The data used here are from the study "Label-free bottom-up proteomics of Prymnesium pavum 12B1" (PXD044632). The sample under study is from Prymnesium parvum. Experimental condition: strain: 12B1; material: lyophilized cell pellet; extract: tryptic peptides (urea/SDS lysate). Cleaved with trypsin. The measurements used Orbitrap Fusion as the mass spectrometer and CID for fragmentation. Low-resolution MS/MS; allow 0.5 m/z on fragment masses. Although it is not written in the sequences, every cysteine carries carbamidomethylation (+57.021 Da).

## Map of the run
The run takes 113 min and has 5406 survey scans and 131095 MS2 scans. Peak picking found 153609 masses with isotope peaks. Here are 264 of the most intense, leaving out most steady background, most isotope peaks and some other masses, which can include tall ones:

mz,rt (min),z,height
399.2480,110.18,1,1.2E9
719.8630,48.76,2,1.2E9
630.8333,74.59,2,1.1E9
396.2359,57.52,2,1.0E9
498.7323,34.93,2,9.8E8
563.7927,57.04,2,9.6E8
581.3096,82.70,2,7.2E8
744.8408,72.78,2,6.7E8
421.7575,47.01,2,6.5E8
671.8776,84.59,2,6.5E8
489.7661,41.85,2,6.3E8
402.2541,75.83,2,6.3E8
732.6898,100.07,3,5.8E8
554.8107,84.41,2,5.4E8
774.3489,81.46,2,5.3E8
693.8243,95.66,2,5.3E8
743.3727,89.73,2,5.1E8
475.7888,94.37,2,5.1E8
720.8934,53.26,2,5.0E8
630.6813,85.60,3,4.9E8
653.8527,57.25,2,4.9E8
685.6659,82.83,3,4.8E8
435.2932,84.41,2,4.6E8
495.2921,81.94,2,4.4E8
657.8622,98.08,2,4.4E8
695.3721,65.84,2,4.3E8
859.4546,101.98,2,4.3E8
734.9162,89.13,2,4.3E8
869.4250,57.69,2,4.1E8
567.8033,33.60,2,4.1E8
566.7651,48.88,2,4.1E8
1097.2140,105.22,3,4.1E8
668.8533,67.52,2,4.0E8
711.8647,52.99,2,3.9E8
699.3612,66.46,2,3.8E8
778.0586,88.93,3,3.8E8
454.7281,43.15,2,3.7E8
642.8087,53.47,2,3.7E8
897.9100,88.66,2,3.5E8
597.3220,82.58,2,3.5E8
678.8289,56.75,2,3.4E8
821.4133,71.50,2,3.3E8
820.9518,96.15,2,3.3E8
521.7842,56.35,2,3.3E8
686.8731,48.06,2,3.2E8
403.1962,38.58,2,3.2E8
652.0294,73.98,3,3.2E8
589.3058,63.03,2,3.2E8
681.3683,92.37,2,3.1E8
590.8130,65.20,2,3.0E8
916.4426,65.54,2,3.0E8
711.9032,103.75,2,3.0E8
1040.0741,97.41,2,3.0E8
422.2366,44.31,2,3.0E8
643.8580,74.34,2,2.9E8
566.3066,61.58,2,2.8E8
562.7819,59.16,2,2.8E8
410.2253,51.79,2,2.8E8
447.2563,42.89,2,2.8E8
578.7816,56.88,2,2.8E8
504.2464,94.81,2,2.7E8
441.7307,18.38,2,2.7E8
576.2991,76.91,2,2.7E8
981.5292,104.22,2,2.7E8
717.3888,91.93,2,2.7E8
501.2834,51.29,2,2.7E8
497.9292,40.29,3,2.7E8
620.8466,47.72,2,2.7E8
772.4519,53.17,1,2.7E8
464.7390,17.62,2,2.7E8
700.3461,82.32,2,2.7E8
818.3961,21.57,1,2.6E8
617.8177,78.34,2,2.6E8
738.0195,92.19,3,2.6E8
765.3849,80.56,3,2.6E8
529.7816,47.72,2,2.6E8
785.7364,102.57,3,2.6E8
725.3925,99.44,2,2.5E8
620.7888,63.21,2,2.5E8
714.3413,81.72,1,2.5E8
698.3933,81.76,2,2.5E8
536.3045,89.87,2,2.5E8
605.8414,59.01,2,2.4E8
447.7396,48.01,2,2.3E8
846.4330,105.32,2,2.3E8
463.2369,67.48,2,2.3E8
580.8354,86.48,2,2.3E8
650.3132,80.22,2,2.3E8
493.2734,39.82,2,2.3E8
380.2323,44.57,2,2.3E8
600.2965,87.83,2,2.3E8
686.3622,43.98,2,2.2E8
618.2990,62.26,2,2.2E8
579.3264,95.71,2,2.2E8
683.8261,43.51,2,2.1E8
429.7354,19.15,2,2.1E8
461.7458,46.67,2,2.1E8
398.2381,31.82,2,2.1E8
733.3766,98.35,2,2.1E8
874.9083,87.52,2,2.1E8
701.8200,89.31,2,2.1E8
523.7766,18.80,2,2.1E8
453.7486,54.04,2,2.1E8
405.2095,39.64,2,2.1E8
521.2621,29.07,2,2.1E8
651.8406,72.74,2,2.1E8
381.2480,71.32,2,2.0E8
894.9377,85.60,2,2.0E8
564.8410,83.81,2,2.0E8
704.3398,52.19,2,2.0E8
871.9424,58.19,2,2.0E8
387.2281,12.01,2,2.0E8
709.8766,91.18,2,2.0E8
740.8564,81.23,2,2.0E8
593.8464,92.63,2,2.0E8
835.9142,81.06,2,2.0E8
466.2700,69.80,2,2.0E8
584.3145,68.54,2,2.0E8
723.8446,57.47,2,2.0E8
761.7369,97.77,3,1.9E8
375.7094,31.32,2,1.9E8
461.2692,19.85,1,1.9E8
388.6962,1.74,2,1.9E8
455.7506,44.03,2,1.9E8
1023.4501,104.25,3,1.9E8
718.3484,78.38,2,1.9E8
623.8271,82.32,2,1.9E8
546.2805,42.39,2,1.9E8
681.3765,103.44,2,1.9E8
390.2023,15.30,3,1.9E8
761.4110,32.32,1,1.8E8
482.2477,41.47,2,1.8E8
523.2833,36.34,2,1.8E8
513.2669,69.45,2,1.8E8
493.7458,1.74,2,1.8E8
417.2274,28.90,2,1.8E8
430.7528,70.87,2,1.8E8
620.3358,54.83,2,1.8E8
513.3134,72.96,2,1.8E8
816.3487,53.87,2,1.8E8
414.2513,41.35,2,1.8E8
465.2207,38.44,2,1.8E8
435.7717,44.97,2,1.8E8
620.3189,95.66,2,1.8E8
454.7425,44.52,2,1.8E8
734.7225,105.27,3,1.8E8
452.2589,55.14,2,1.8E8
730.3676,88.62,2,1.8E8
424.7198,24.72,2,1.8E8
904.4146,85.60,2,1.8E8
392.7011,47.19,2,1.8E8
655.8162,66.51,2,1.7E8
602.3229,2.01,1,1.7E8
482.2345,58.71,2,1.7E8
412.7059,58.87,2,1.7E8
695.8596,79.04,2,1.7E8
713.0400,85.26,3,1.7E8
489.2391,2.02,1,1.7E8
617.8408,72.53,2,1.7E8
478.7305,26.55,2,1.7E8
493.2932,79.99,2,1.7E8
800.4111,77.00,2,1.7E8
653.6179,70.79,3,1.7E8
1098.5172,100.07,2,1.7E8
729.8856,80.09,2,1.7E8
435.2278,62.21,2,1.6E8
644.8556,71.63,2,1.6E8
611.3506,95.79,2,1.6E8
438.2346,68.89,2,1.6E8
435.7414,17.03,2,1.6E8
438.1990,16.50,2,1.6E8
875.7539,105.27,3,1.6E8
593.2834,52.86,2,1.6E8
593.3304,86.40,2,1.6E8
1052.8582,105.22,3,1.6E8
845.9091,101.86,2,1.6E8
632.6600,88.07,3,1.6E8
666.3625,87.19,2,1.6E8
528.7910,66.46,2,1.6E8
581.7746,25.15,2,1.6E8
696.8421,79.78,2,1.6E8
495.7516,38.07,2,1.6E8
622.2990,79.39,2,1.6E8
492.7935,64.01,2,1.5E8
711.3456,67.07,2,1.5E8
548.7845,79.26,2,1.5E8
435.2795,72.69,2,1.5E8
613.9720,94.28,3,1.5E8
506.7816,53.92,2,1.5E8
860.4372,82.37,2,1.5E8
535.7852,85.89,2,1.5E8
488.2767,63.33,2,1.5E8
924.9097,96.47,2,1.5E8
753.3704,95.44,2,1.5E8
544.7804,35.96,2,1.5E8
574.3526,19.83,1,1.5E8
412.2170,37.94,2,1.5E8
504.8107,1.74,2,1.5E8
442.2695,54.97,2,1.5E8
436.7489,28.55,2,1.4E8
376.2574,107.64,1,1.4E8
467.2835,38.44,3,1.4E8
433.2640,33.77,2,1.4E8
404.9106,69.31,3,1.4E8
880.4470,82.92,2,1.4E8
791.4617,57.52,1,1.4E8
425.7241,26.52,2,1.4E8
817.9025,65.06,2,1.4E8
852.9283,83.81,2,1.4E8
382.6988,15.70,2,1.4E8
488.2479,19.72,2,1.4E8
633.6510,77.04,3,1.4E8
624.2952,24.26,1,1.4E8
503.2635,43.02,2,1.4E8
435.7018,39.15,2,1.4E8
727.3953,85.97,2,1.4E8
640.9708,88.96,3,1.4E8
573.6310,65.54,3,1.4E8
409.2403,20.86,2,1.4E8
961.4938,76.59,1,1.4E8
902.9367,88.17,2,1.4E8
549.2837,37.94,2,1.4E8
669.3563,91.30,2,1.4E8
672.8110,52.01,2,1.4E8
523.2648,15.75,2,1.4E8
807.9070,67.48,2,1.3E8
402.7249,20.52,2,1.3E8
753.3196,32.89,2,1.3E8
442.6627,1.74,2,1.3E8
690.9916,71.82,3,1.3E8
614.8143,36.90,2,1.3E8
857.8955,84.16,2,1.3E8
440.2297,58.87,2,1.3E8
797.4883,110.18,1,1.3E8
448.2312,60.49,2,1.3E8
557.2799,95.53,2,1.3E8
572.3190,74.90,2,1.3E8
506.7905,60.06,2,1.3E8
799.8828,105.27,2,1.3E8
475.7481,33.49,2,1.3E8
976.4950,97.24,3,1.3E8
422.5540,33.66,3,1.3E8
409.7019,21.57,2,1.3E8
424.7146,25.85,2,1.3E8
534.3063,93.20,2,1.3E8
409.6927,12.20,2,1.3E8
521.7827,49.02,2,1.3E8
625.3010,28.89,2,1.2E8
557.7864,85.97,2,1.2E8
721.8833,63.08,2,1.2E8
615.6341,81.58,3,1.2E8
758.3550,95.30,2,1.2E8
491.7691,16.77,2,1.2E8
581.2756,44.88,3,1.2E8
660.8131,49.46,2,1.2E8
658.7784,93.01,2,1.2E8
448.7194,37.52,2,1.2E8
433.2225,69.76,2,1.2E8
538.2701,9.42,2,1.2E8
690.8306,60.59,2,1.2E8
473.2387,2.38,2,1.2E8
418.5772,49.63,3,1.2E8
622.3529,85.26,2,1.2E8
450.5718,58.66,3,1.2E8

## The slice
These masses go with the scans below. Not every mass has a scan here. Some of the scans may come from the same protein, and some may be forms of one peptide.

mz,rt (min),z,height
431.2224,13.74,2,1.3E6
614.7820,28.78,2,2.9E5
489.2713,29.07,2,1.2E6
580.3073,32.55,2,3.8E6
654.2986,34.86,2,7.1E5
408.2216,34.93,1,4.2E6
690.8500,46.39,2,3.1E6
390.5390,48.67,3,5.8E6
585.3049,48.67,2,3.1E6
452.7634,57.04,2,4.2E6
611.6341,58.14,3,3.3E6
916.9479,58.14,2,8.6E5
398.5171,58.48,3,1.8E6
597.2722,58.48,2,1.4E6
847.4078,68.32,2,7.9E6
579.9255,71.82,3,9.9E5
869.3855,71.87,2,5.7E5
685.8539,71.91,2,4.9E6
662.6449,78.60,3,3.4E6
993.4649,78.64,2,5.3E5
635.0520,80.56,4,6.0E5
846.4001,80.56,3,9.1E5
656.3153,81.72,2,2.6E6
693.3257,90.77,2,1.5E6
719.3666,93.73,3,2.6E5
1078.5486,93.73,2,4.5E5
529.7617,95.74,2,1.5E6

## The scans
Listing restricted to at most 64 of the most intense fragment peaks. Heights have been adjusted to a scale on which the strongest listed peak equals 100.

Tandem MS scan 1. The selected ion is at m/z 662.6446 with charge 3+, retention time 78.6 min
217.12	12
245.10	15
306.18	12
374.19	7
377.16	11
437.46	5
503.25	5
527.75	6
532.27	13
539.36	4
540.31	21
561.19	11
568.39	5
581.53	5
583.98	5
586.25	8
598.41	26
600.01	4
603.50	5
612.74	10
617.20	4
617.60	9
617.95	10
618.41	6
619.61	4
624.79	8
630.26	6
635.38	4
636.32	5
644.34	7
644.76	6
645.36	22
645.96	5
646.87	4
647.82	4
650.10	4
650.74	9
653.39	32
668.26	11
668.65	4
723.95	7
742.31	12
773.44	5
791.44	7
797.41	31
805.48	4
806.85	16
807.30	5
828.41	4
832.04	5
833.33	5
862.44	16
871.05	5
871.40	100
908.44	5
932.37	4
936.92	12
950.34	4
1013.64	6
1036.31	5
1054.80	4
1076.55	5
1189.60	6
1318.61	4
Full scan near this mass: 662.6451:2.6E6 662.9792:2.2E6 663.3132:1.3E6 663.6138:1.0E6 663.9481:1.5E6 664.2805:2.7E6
Hits:
1) IMEESDKVGSIEQYAMR (confidence 99%)
Assigned peaks:
a2 217.12
b2 245.10
y2 306.18
b3 374.19
y3 377.16
b4 503.25
y9++ 527.75
y4 540.31
b11-H2O++ 586.25
b12-H2O++ 650.74
y5 668.26
b13++ 723.95
y13++ 742.31
y6 797.41
y14++ 806.85
b7 833.33
y15-H2O++ 862.44
y15++ 871.40
b8 932.37
y16++ 936.92
b10 1076.55
b11 1189.60
b12 1318.61

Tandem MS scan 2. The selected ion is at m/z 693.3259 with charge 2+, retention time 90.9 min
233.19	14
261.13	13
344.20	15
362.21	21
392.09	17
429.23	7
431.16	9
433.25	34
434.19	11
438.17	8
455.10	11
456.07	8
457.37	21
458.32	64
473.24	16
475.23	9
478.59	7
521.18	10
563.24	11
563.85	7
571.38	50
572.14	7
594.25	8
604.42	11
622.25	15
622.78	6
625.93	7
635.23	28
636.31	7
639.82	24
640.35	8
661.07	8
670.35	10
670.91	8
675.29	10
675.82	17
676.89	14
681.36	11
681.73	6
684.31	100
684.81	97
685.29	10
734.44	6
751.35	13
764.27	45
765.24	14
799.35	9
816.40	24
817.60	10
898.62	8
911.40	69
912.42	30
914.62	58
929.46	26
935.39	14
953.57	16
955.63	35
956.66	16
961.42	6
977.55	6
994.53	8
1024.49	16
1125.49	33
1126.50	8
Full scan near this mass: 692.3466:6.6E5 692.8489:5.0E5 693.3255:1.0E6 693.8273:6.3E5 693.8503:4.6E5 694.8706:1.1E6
Hits:
1) FLTLFENEGCR (confidence 99%)
Assigned peaks:
a2 233.19
b2 261.13
b3-H2O 344.20
b3 362.21
y3 392.09
b4 475.23
y4 521.18
y9++ 563.24
b5-H2O 604.42
b5 622.25
y5 635.23
y5 iso1 636.31
prec-H2O++ 684.31
b6-NH3 734.44
b6 751.35
y6 764.27
y6 iso1 765.24
y7 911.40
y7 iso1 912.42
b8-NH3 977.55
b8 994.53
y8 1024.49
y9 1125.49
y9 iso1 1126.50

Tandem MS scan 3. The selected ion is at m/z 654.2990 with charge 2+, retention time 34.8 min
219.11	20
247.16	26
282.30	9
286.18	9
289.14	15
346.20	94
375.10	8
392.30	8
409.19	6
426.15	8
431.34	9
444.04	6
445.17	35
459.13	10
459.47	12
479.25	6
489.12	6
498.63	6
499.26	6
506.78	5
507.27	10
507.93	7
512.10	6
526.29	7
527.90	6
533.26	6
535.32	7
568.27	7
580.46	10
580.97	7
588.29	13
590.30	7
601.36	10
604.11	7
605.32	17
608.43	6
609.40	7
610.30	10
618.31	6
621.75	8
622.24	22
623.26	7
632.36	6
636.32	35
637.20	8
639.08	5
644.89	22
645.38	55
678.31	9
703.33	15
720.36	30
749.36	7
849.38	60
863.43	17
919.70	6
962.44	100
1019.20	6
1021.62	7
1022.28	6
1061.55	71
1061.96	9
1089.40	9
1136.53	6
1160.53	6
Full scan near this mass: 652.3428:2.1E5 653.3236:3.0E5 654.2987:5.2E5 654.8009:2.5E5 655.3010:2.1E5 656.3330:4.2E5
Hits:
1) M[+15.9949]VVIEDCPNSK (confidence 99%)
Assigned peaks:
a2 219.11
b2 247.16
b3 346.20
a4 431.34
y4 445.17
b4 459.47
y10++ 580.97
b5 or y5-NH3 588.29
y5 605.32
prec-H2O++ 645.38
b6 703.33
y6 720.36
y7 849.38
b7 863.43
y8 962.44
y9 1061.55
y10 1160.53

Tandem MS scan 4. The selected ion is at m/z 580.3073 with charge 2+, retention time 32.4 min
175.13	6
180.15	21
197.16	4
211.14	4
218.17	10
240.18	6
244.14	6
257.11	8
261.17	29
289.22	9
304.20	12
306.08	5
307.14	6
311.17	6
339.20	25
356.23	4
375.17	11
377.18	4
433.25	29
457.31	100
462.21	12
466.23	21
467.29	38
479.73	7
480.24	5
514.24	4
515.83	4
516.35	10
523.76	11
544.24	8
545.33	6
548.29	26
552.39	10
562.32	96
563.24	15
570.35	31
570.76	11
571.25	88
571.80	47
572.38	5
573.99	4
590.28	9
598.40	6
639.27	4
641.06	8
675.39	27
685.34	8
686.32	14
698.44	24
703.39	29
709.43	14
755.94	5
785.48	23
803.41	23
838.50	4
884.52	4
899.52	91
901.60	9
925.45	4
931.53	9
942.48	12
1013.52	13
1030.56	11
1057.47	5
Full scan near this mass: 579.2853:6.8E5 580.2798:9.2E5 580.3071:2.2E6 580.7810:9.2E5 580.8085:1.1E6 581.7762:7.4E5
Hits:
1) M[+15.9949]LLANGSPVNK (confidence 99%)
Assigned peaks:
b2 or y2 261.17
b3-H2O 356.23
y4 457.31
y5 544.24
prec-H2O++ 571.25
b6-H2O 598.40
a7 675.39
b7-H2O 685.34
b7-NH3 686.32
b7 703.39
y9 899.52
b10 1013.52

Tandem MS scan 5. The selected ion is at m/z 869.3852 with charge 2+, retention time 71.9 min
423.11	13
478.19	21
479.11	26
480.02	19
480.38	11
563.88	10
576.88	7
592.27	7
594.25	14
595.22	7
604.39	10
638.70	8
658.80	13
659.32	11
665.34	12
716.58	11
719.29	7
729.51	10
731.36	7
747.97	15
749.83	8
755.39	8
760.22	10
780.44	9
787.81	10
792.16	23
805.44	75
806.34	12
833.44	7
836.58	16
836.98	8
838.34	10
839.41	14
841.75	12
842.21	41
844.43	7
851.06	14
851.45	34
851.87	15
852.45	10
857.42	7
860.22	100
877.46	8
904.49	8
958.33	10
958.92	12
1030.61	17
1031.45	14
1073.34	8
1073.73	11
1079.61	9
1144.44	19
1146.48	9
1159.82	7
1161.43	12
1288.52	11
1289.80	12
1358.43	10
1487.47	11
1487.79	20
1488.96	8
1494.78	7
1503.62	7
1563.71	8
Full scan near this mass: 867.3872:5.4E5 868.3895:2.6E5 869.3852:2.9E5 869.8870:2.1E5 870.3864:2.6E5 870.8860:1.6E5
Hits:
1) HLEDVADTFEYQDR (confidence 99%)
Assigned peaks:
b5 594.25
b5 iso1 595.22
b6 665.34
b7 780.44
y6-H2O 839.41
y6 857.42
prec-H2O++ 860.22
y7 958.33
y8 1073.34
y9 1144.44
y11 1358.43
y12 1487.79
y12 iso1 1488.96
b13 1563.71

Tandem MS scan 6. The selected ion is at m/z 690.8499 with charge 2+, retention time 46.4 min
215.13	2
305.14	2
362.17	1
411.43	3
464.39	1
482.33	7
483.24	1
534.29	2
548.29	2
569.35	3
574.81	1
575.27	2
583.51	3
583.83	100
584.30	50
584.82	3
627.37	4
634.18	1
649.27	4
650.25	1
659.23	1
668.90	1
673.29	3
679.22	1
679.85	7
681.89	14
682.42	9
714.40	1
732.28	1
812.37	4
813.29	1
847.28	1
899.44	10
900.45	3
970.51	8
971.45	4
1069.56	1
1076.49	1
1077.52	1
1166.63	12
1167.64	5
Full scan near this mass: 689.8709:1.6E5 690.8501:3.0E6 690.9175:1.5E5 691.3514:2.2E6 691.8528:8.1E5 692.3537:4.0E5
Hits:
1) LTPVASYDTAGSAK (confidence 99%)
Assigned peaks:
b2 215.13
b4 411.43
b5 482.33
b5 iso1 483.24
y6 534.29
b6 569.35
y12++ 583.83
y7 649.27
y7 iso1 650.25
prec-H2O++ 681.89
b7-H2O 714.40
y8 812.37
y8 iso1 813.29
y9 899.44
y9 iso1 900.45
y10 970.51
y10 iso1 971.45
y12 1166.63
y12 iso1 1167.64

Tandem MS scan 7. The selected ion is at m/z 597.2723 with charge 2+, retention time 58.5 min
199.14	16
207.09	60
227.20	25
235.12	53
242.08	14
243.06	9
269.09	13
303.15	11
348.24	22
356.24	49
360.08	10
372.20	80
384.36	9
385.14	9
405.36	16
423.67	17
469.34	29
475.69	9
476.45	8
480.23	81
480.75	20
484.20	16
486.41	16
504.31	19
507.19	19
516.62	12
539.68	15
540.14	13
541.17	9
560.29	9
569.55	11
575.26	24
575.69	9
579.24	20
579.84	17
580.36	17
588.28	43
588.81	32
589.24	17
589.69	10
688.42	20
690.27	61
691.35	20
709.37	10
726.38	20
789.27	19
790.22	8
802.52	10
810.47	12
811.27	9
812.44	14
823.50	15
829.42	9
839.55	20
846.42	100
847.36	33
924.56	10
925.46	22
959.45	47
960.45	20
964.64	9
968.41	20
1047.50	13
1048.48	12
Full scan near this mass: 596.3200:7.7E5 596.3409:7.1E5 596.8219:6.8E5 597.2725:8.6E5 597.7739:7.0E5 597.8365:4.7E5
Hits:
1) SFLGVDCMHK (confidence 99%)
Assigned peaks:
a2 207.09
b2 235.12
b3 348.24
b4 405.36
y7++ 423.67
y8++ 480.23
b5 504.31
y4 575.26
prec-H2O++ 588.28
y5 690.27
y5 iso1 691.35
y6 789.27
y6 iso1 790.22
y7 846.42
y7 iso1 847.36
y8 959.45
y8 iso1 960.45
b9 1047.50

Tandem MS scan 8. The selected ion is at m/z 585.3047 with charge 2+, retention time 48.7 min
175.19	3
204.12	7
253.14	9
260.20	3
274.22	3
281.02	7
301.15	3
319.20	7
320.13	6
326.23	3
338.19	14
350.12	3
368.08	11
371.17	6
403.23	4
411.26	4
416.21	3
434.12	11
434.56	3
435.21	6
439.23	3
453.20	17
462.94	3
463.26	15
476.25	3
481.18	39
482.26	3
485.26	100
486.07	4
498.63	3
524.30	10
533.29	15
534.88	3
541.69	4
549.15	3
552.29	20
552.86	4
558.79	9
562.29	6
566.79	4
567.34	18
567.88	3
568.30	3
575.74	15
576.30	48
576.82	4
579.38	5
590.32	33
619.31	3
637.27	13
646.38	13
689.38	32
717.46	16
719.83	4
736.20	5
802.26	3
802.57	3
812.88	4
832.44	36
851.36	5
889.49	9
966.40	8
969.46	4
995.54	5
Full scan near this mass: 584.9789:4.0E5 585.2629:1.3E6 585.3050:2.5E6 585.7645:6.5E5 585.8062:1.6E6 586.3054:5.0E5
Hits:
1) SLHDAICVVR (confidence 95%)
Assigned peaks:
y1 175.19
y2 274.22
b3 338.19
b4 453.20
y8++ 485.26
b5 524.30
y4 533.29
prec-H2O++ 576.30
b6-H2O 619.31
b6 637.27
y5 646.38
y6 717.46
y7 832.44
y8 969.46
b9 995.54

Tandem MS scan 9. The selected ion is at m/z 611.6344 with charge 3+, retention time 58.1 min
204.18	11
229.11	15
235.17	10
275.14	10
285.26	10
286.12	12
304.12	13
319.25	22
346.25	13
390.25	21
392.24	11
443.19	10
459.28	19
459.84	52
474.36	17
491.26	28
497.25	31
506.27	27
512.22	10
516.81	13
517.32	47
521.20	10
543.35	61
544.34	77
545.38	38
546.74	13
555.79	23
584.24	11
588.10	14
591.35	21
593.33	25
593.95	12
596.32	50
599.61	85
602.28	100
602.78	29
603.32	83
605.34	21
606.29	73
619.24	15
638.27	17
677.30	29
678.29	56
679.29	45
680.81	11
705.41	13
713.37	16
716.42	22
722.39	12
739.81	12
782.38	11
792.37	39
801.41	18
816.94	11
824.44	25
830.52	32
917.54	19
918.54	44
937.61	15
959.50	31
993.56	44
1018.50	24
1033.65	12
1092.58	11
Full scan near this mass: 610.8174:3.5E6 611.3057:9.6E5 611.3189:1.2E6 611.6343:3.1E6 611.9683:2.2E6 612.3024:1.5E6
Hits:
1) EAAGDKLDLQSVDTASGR (confidence 99%)
Assigned peaks:
y3 319.25
y4 390.25
y5 491.26
y10++ 517.32
b10++ 521.20
b11-H2O++ 555.79
y6 606.29
y7 705.41
b14-H2O++ 713.37
b14++ 722.39
b8-H2O 782.38
y8 792.37
b16++ 801.41
y16++ 816.94
y10 1033.65

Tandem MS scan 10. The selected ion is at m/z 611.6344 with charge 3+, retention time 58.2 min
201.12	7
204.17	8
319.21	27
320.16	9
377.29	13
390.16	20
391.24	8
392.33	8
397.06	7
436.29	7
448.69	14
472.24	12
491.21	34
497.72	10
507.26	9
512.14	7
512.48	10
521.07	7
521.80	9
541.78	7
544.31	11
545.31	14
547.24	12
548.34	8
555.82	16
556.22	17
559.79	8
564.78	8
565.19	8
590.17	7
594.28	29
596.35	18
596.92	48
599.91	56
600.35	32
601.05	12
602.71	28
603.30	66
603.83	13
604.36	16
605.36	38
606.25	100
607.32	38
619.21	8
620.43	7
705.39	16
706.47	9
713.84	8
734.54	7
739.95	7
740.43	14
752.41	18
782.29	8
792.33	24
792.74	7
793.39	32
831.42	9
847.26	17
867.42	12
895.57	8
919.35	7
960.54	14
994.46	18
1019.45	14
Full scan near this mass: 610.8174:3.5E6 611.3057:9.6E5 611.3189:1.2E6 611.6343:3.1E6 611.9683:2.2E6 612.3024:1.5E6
Same precursor as scan 9 and at about the same time. The peaks in common include scan 9's y3, y4, y5, y6, y7 and y8.
Hits:
1) EAAGDKLDLQSVDTASGR (confidence 90%)
Assigned peaks:
b2 201.12
y3 319.21
y4 390.16
y5 491.21
b11-H2O++ 555.82
b11++ 564.78
y6 606.25
y6 iso1 607.32
y7 705.39
y7 iso1 706.47
b8-H2O 782.29
y8 792.33

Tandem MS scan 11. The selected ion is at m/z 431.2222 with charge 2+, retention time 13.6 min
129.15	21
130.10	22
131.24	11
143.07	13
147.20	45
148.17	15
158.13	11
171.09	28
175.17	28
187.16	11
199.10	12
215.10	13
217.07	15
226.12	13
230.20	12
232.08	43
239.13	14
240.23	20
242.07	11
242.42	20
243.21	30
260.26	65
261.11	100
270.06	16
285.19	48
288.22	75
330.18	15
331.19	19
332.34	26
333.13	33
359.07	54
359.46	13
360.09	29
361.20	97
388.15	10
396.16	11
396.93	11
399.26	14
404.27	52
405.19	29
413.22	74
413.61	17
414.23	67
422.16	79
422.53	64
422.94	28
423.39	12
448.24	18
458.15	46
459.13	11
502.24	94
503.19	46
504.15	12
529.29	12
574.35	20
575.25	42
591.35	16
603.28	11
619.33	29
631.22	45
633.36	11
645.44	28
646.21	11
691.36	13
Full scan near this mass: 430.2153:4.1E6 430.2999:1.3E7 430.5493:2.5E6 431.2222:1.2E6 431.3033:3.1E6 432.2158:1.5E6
Hits:
1) DTAAVASAR (confidence 99%)
Assigned peaks:
y1 175.17
b2-H2O 199.10
b2 217.07
b3-H2O 270.06
y3 333.13
b4 359.07
y4 404.27
prec-H2O++ 422.16
b5 458.15
b5 iso1 459.13
y5 503.19
y5 iso1 504.15
b6 529.29
y6 574.35
y7 645.44

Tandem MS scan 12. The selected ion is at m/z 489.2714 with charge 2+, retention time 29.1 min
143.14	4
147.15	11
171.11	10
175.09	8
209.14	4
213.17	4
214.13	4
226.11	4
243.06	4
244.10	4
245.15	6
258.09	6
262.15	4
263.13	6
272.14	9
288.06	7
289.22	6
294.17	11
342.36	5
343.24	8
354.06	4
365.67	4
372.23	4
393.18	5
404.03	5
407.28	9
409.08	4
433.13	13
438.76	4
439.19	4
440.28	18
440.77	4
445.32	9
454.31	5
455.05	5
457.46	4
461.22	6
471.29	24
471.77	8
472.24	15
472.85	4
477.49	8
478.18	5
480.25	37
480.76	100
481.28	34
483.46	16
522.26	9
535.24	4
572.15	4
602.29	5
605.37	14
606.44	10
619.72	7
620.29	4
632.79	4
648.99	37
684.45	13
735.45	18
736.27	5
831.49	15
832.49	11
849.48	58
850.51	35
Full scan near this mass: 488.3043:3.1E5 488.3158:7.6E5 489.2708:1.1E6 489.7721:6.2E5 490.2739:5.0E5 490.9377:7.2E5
Hits:
1) KNEAGALFK (confidence 99%)
Assigned peaks:
y1 147.15
b2-NH3 226.11
y2 294.17
b3 372.23
y3 407.28
prec-H2O++ 480.76
y6 606.44
b7 684.45
y7 735.45
y7 iso1 736.27
b8 831.49
y8 849.48
y8 iso1 850.51

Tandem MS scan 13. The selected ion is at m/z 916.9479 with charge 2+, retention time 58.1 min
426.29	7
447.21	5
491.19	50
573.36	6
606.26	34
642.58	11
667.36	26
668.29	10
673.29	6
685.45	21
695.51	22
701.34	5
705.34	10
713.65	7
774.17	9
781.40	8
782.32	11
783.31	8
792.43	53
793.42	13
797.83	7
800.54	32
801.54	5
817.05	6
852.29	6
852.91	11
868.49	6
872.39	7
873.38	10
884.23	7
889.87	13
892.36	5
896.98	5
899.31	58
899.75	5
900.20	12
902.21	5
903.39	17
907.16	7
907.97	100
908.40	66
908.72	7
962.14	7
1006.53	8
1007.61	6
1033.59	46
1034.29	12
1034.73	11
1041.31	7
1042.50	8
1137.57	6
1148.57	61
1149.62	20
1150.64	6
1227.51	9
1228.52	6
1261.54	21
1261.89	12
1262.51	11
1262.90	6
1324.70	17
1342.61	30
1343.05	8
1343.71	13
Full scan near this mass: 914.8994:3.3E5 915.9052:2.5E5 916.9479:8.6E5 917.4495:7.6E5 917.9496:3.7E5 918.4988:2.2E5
Same neutral mass as scan 9, in a different charge state and at about the same time. Recurring here: scan 9's y5, y6, y7, y8, y10 and y16++.
Hits:
1) EAAGDKLDLQSVDTASGR (confidence 99%)
Assigned peaks:
b5-H2O 426.29
y5 491.19
y6 606.26
b7-H2O 667.36
b7 685.45
y13++ 695.51
y7 705.34
y15++ 781.40
b8-H2O 782.32
y8 792.43
y8 iso1 793.42
b8 800.54
b8 iso1 801.54
y16++ 817.05
y17++ 852.91
y9-NH3 903.39
prec-H2O++ 907.97
y10 1033.59
y11 1148.57
y11 iso1 1149.62
b12 1227.51
b12 iso1 1228.52
y12 1261.54
b13-H2O 1324.70
b13 1342.61

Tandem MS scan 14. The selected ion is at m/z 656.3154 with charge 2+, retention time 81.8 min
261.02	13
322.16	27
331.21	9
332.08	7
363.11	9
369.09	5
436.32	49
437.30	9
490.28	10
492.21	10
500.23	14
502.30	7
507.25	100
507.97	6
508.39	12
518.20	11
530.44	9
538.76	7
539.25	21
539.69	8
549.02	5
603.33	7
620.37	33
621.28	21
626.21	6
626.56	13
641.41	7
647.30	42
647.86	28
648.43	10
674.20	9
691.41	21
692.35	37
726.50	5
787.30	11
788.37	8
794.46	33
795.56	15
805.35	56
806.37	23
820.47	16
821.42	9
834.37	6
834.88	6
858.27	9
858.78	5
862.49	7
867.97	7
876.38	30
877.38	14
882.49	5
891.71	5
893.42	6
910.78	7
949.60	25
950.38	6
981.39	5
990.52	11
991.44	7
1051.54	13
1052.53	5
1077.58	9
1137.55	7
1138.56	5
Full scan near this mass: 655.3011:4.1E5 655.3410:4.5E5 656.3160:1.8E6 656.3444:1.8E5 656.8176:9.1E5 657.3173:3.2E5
Hits:
1) SFQEEAIANFR (confidence 99%)
Assigned peaks:
y2 322.16
b3 363.11
y3 436.32
y3 iso1 437.30
y4-NH3 490.28
b4 492.21
y4 507.25
y9-H2O++ 530.44
y9++ 539.25
y5 620.37
b5 621.28
prec-H2O++ 647.30
b6-H2O 674.20
y6 691.41
b6 692.35
b7-H2O 787.30
b7 805.35
b7 iso1 806.37
y7 820.47
y7 iso1 821.42
b8 876.38
b8 iso1 877.38
y8 949.60
b9 990.52
b9 iso1 991.44
y9 1077.58
b10 1137.55
b10 iso1 1138.56

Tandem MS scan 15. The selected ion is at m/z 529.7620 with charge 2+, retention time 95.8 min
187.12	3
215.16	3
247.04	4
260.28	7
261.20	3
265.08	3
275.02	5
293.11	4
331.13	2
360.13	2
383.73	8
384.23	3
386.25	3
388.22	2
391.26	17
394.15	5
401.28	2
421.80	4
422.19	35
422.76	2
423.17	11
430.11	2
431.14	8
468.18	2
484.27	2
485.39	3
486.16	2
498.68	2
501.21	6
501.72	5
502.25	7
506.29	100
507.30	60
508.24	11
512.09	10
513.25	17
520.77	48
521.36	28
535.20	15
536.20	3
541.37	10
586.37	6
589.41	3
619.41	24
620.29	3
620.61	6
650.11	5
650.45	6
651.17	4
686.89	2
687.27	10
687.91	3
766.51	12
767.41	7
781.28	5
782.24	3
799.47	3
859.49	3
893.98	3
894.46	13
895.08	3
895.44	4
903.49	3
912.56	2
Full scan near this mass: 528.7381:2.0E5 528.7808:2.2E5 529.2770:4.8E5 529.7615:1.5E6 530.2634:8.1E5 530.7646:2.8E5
Hits:
1) EYFIDMIK (confidence 99%)
Assigned peaks:
y2 260.28
a2 265.08
b2 293.11
y6++ 383.73
y3 391.26
b3-H2O 422.19
y4 506.29
prec-H2O++ 520.77
y5 619.41
y5 iso1 620.29
y6 766.51
y6 iso1 767.41
b6-H2O 781.28
b6-H2O iso1 782.24
b6 799.47
b7-H2O 894.46

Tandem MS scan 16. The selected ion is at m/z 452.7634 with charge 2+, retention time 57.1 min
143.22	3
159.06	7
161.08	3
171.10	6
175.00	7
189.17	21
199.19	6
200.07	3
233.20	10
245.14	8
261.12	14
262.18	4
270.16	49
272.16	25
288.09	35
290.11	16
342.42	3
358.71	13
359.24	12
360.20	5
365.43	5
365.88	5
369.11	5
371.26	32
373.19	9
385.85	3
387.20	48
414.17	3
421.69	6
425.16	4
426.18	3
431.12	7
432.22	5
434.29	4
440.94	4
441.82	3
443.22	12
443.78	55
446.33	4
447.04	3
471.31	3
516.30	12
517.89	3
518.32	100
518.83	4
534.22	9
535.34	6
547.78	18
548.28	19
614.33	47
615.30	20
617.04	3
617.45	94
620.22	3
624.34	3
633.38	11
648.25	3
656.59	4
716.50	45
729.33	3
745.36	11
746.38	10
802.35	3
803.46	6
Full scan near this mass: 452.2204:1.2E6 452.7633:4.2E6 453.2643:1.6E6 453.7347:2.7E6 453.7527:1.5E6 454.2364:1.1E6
Hits:
1) TSVVFVPR (confidence 99%)
Assigned peaks:
a2 161.08
b2-H2O 171.10
b2 189.17
b3-H2O 270.16
y2 272.16
b3 288.09
y6++ 358.71
y3 371.26
b4 387.20
prec-H2O++ 443.78
b5-H2O 516.30
y4 518.32
b5 534.22
y5 617.45
b6 633.38
y6 716.50
y7 803.46

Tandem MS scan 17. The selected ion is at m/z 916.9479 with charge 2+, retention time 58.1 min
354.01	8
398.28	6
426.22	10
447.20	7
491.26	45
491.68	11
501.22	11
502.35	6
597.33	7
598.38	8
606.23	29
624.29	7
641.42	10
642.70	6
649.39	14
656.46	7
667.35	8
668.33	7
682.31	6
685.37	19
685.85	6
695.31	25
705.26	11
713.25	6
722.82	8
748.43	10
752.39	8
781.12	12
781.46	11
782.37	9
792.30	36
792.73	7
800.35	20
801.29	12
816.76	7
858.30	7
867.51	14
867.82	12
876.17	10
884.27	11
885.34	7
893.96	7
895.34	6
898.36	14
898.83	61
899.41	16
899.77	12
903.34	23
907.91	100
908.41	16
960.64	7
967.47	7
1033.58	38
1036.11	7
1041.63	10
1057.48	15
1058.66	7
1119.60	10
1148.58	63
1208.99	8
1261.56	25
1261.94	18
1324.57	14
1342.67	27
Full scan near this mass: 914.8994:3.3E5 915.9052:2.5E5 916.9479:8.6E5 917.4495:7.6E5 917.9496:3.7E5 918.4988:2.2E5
Same precursor as scan 13 and at about the same time. Shared peaks include scan 13's y6, y7, y8, y10, y11, y12, y13++ and y15++.
Hits:
1) EAAGDKLDLQSVDTASGR (confidence 99%)
Assigned peaks:
b5-H2O 426.22
y5 491.26
y6 606.23
b7-H2O 667.35
b7 685.37
y13++ 695.31
y7 705.26
y15++ 781.46
y8 792.30
b8 800.35
b8 iso1 801.29
b9-H2O 895.34
prec-H2O++ 907.91
y10 1033.58
b10 1041.63
y11 1148.58
y12 1261.56
b13-H2O 1324.57
b13 1342.67

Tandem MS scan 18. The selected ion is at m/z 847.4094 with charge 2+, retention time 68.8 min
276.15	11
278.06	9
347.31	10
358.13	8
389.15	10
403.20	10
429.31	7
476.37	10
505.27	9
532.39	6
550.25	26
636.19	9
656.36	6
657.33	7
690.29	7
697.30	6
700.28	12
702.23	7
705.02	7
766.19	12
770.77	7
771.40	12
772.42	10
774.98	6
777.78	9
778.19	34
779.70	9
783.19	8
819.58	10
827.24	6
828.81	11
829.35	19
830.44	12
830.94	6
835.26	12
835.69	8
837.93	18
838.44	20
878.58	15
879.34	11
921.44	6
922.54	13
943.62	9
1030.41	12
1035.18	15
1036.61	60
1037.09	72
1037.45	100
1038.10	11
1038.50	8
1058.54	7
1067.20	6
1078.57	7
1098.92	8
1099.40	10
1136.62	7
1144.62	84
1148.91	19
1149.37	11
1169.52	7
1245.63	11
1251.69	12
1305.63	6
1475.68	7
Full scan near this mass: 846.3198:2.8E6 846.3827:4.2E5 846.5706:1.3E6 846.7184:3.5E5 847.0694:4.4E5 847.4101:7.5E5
Hits:
1) GVEYTPAQVICSNGAK (confidence 90%)
Assigned peaks:
y4 389.15
y5 476.37
b5-H2O 532.39
b5 550.25
y6 636.19
a7 690.29
b7-H2O 700.28
y13++ 705.02
b8-NH3 829.35
b8-NH3 iso1 830.44
prec-H2O++ 838.44
b10 1058.54
y11 1144.62
y12 1245.63
b12 1305.63

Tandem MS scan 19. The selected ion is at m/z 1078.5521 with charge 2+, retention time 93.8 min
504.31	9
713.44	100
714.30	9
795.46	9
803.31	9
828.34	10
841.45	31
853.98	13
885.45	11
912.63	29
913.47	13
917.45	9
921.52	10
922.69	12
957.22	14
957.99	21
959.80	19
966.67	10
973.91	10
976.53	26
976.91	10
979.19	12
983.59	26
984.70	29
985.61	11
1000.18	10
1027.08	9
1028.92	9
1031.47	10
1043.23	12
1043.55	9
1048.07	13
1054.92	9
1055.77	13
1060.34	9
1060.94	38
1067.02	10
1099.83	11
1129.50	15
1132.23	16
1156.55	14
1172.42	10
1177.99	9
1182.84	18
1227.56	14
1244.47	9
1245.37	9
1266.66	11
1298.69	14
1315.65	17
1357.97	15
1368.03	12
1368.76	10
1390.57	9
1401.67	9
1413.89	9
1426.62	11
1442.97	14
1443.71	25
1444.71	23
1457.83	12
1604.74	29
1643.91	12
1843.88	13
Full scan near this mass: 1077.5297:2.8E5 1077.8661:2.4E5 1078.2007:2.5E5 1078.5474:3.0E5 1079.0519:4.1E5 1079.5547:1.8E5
Hits:
1) ADLVNFEANGAAAAQPIQLSR (confidence 99%)
Assigned peaks:
y6 713.44
y6 iso1 714.30
y7 841.45
y8 912.63
y8 iso1 913.47
y9 983.59
b10 1031.47
y20++ 1043.23
b12-NH3 1156.55
b13-NH3 1227.56
b13 1244.47
b13 iso1 1245.37
b14-NH3 1298.69
b14 1315.65
b15-NH3 1426.62
b15 1443.71
b15 iso1 1444.71
y16 1643.91

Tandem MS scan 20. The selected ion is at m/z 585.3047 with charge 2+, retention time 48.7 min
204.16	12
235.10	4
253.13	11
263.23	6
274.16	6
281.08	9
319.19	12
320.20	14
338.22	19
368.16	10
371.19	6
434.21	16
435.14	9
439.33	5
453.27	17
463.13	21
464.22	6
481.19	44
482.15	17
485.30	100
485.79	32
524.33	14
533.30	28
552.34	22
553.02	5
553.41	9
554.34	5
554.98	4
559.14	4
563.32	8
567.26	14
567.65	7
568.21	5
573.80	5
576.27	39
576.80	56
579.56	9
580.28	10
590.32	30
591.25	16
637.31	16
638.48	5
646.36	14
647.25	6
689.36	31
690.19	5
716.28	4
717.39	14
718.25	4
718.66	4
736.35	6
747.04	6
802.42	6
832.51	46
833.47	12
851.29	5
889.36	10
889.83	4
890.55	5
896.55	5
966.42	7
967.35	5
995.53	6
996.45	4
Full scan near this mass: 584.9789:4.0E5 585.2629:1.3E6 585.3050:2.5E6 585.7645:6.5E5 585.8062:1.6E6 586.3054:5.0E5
The same precursor as scan 8 and at about the same time. Shared peaks include that scan's b6, b9, y2, y4, y5, y6, y7 and y8++.
Hits:
1) SLHDAICVVR (confidence 98%)
Assigned peaks:
y2 274.16
b6++ 319.19
b3-H2O 320.20
b3 338.22
b4 453.27
y8++ 485.30
b5 524.33
y4 533.30
prec-H2O++ 576.80
b6 637.31
b6 iso1 638.48
y5 646.36
y5 iso1 647.25
y6 717.39
y6 iso1 718.25
y7 832.51
y7 iso1 833.47
b8 896.55
b9 995.53
b9 iso1 996.45

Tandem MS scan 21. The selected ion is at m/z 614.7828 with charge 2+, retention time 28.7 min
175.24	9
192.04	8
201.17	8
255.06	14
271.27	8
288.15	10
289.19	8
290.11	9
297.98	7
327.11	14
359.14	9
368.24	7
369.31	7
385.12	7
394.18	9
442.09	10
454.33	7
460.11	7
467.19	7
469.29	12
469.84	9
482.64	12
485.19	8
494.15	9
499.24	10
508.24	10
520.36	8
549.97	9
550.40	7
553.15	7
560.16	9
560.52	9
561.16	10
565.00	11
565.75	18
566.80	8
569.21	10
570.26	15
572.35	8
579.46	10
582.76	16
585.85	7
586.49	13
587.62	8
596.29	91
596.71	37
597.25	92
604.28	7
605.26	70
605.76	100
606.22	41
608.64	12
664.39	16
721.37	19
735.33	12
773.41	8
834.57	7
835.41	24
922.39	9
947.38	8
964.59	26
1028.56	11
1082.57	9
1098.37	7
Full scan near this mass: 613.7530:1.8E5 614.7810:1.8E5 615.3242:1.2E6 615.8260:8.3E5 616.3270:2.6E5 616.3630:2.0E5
Hits:
1) YTENGGTM[+15.9949]ALR (confidence 80%)
2) something else (confidence 20%)
Assigned peaks:
y1 175.24
y2-NH3 271.27
y2 288.15
y3 359.14
b3 394.18
y9++ 482.64
b4 508.24
b6-H2O 604.28
prec-H2O++ 605.76
y6 664.39
y7 721.37
y8 835.41
y9-NH3 947.38
y9 964.59

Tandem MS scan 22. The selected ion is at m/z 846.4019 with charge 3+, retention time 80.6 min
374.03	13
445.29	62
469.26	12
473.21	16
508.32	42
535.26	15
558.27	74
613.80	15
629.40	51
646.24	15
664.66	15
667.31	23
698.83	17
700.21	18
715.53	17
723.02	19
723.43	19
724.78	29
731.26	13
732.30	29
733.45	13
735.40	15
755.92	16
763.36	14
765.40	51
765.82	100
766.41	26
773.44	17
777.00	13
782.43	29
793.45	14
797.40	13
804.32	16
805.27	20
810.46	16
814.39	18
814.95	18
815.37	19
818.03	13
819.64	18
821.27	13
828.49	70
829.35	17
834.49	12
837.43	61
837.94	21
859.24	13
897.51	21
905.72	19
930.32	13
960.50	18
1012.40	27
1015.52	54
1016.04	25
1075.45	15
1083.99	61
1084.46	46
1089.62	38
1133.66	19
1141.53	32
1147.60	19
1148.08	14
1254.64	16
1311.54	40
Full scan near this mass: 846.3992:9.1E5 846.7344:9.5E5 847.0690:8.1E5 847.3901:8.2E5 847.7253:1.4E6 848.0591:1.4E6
Hits:
1) AAEVHGLQVLAHGIEDDDNNYTR (confidence 99%)
Assigned peaks:
b5 508.32
y4-H2O 535.26
b12++ 613.80
y5 667.31
b14++ 698.83
y12++ 724.78
b15++ 763.36
y6-NH3 765.40
y6 782.43
b16++ 821.27
y7 897.51
y16++ 930.32
y8 1012.40
y18++ 1015.52
y19++ 1083.99
b11 1089.62
y20++ 1133.66
y9 1141.53
y10 1254.64
y11 1311.54

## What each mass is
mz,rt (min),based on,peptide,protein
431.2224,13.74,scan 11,DTAAVASAR,Prephenate dehydratase (A0AB34IK56)
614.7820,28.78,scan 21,YTENGGTM[+15.9949]ALR (uncertain),"Prephenate dehydratase (A0AB34IK56), if the peptide is right"
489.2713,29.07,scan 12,KNEAGALFK,Prephenate dehydratase (A0AB34IK56)
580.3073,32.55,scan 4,M[+15.9949]LLANGSPVNK,Plant heme peroxidase family profile domain-containing protein (A0AB34K399)
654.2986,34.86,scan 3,M[+15.9949]VVIEDCPNSK,T-complex protein 1 subunit epsilon (A0AB34K7T6)
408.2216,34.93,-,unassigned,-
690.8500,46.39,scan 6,LTPVASYDTAGSAK,Prephenate dehydratase (A0AB34IK56)
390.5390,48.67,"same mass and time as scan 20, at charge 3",SLHDAICVVR,T-complex protein 1 subunit epsilon (A0AB34K7T6)
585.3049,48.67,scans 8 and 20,SLHDAICVVR,T-complex protein 1 subunit epsilon (A0AB34K7T6)
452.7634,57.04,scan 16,TSVVFVPR,Prephenate dehydratase (A0AB34IK56)
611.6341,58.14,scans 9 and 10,EAAGDKLDLQSVDTASGR,Plant heme peroxidase family profile domain-containing protein (A0AB34K399)
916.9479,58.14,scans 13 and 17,EAAGDKLDLQSVDTASGR,Plant heme peroxidase family profile domain-containing protein (A0AB34K399)
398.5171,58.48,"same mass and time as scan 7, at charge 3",SFLGVDCMHK,T-complex protein 1 subunit epsilon (A0AB34K7T6)
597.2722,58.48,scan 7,SFLGVDCMHK,T-complex protein 1 subunit epsilon (A0AB34K7T6)
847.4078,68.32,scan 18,GVEYTPAQVICSNGAK,Prephenate dehydratase (A0AB34IK56)
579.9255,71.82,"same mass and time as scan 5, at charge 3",HLEDVADTFEYQDR,T-complex protein 1 subunit epsilon (A0AB34K7T6)
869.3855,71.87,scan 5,HLEDVADTFEYQDR,T-complex protein 1 subunit epsilon (A0AB34K7T6)
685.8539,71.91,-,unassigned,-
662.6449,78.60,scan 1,IMEESDKVGSIEQYAMR,T-complex protein 1 subunit epsilon (A0AB34K7T6)
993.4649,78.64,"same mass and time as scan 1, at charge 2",IMEESDKVGSIEQYAMR,T-complex protein 1 subunit epsilon (A0AB34K7T6)
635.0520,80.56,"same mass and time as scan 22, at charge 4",AAEVHGLQVLAHGIEDDDNNYTR,Prephenate dehydratase (A0AB34IK56)
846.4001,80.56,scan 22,AAEVHGLQVLAHGIEDDDNNYTR,Prephenate dehydratase (A0AB34IK56)
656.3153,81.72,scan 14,SFQEEAIANFR,Prephenate dehydratase (A0AB34IK56)
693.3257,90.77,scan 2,FLTLFENEGCR,Prephenate dehydratase (A0AB34IK56)
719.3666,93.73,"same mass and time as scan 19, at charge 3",ADLVNFEANGAAAAQPIQLSR,Prephenate dehydratase (A0AB34IK56)
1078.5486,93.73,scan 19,ADLVNFEANGAAAAQPIQLSR,Prephenate dehydratase (A0AB34IK56)
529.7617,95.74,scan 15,EYFIDMIK,T-complex protein 1 subunit epsilon (A0AB34K7T6)

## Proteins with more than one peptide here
- Scans 1, 3, 5, 7, 8, 15 and 20: 6 peptides of T-complex protein 1 subunit epsilon (AB1Y20_000202, A0AB34K7T6). These scans cover residues 143-156, 277-284, 365-375, 395-404, 427-443 and 481-490 of its 534 residues.
- Scans 2, 6, 11, 12, 14, 16, 18, 19 and 22: 9 peptides of Prephenate dehydratase (AB1Y20_011831, A0AB34IK56). These scans cover residues 126-139, 148-179, 198-214, 489-499, 585-605, 685-700 and 886-896 of its 997 residues. Scan 21 may belong here too.
- Scans 4, 9, 10, 13 and 17: 2 peptides of Plant heme peroxidase family profile domain-containing protein (AB1Y20_009049, A0AB34K399). These scans cover residues 364-381 and 398-408 of its 491 residues.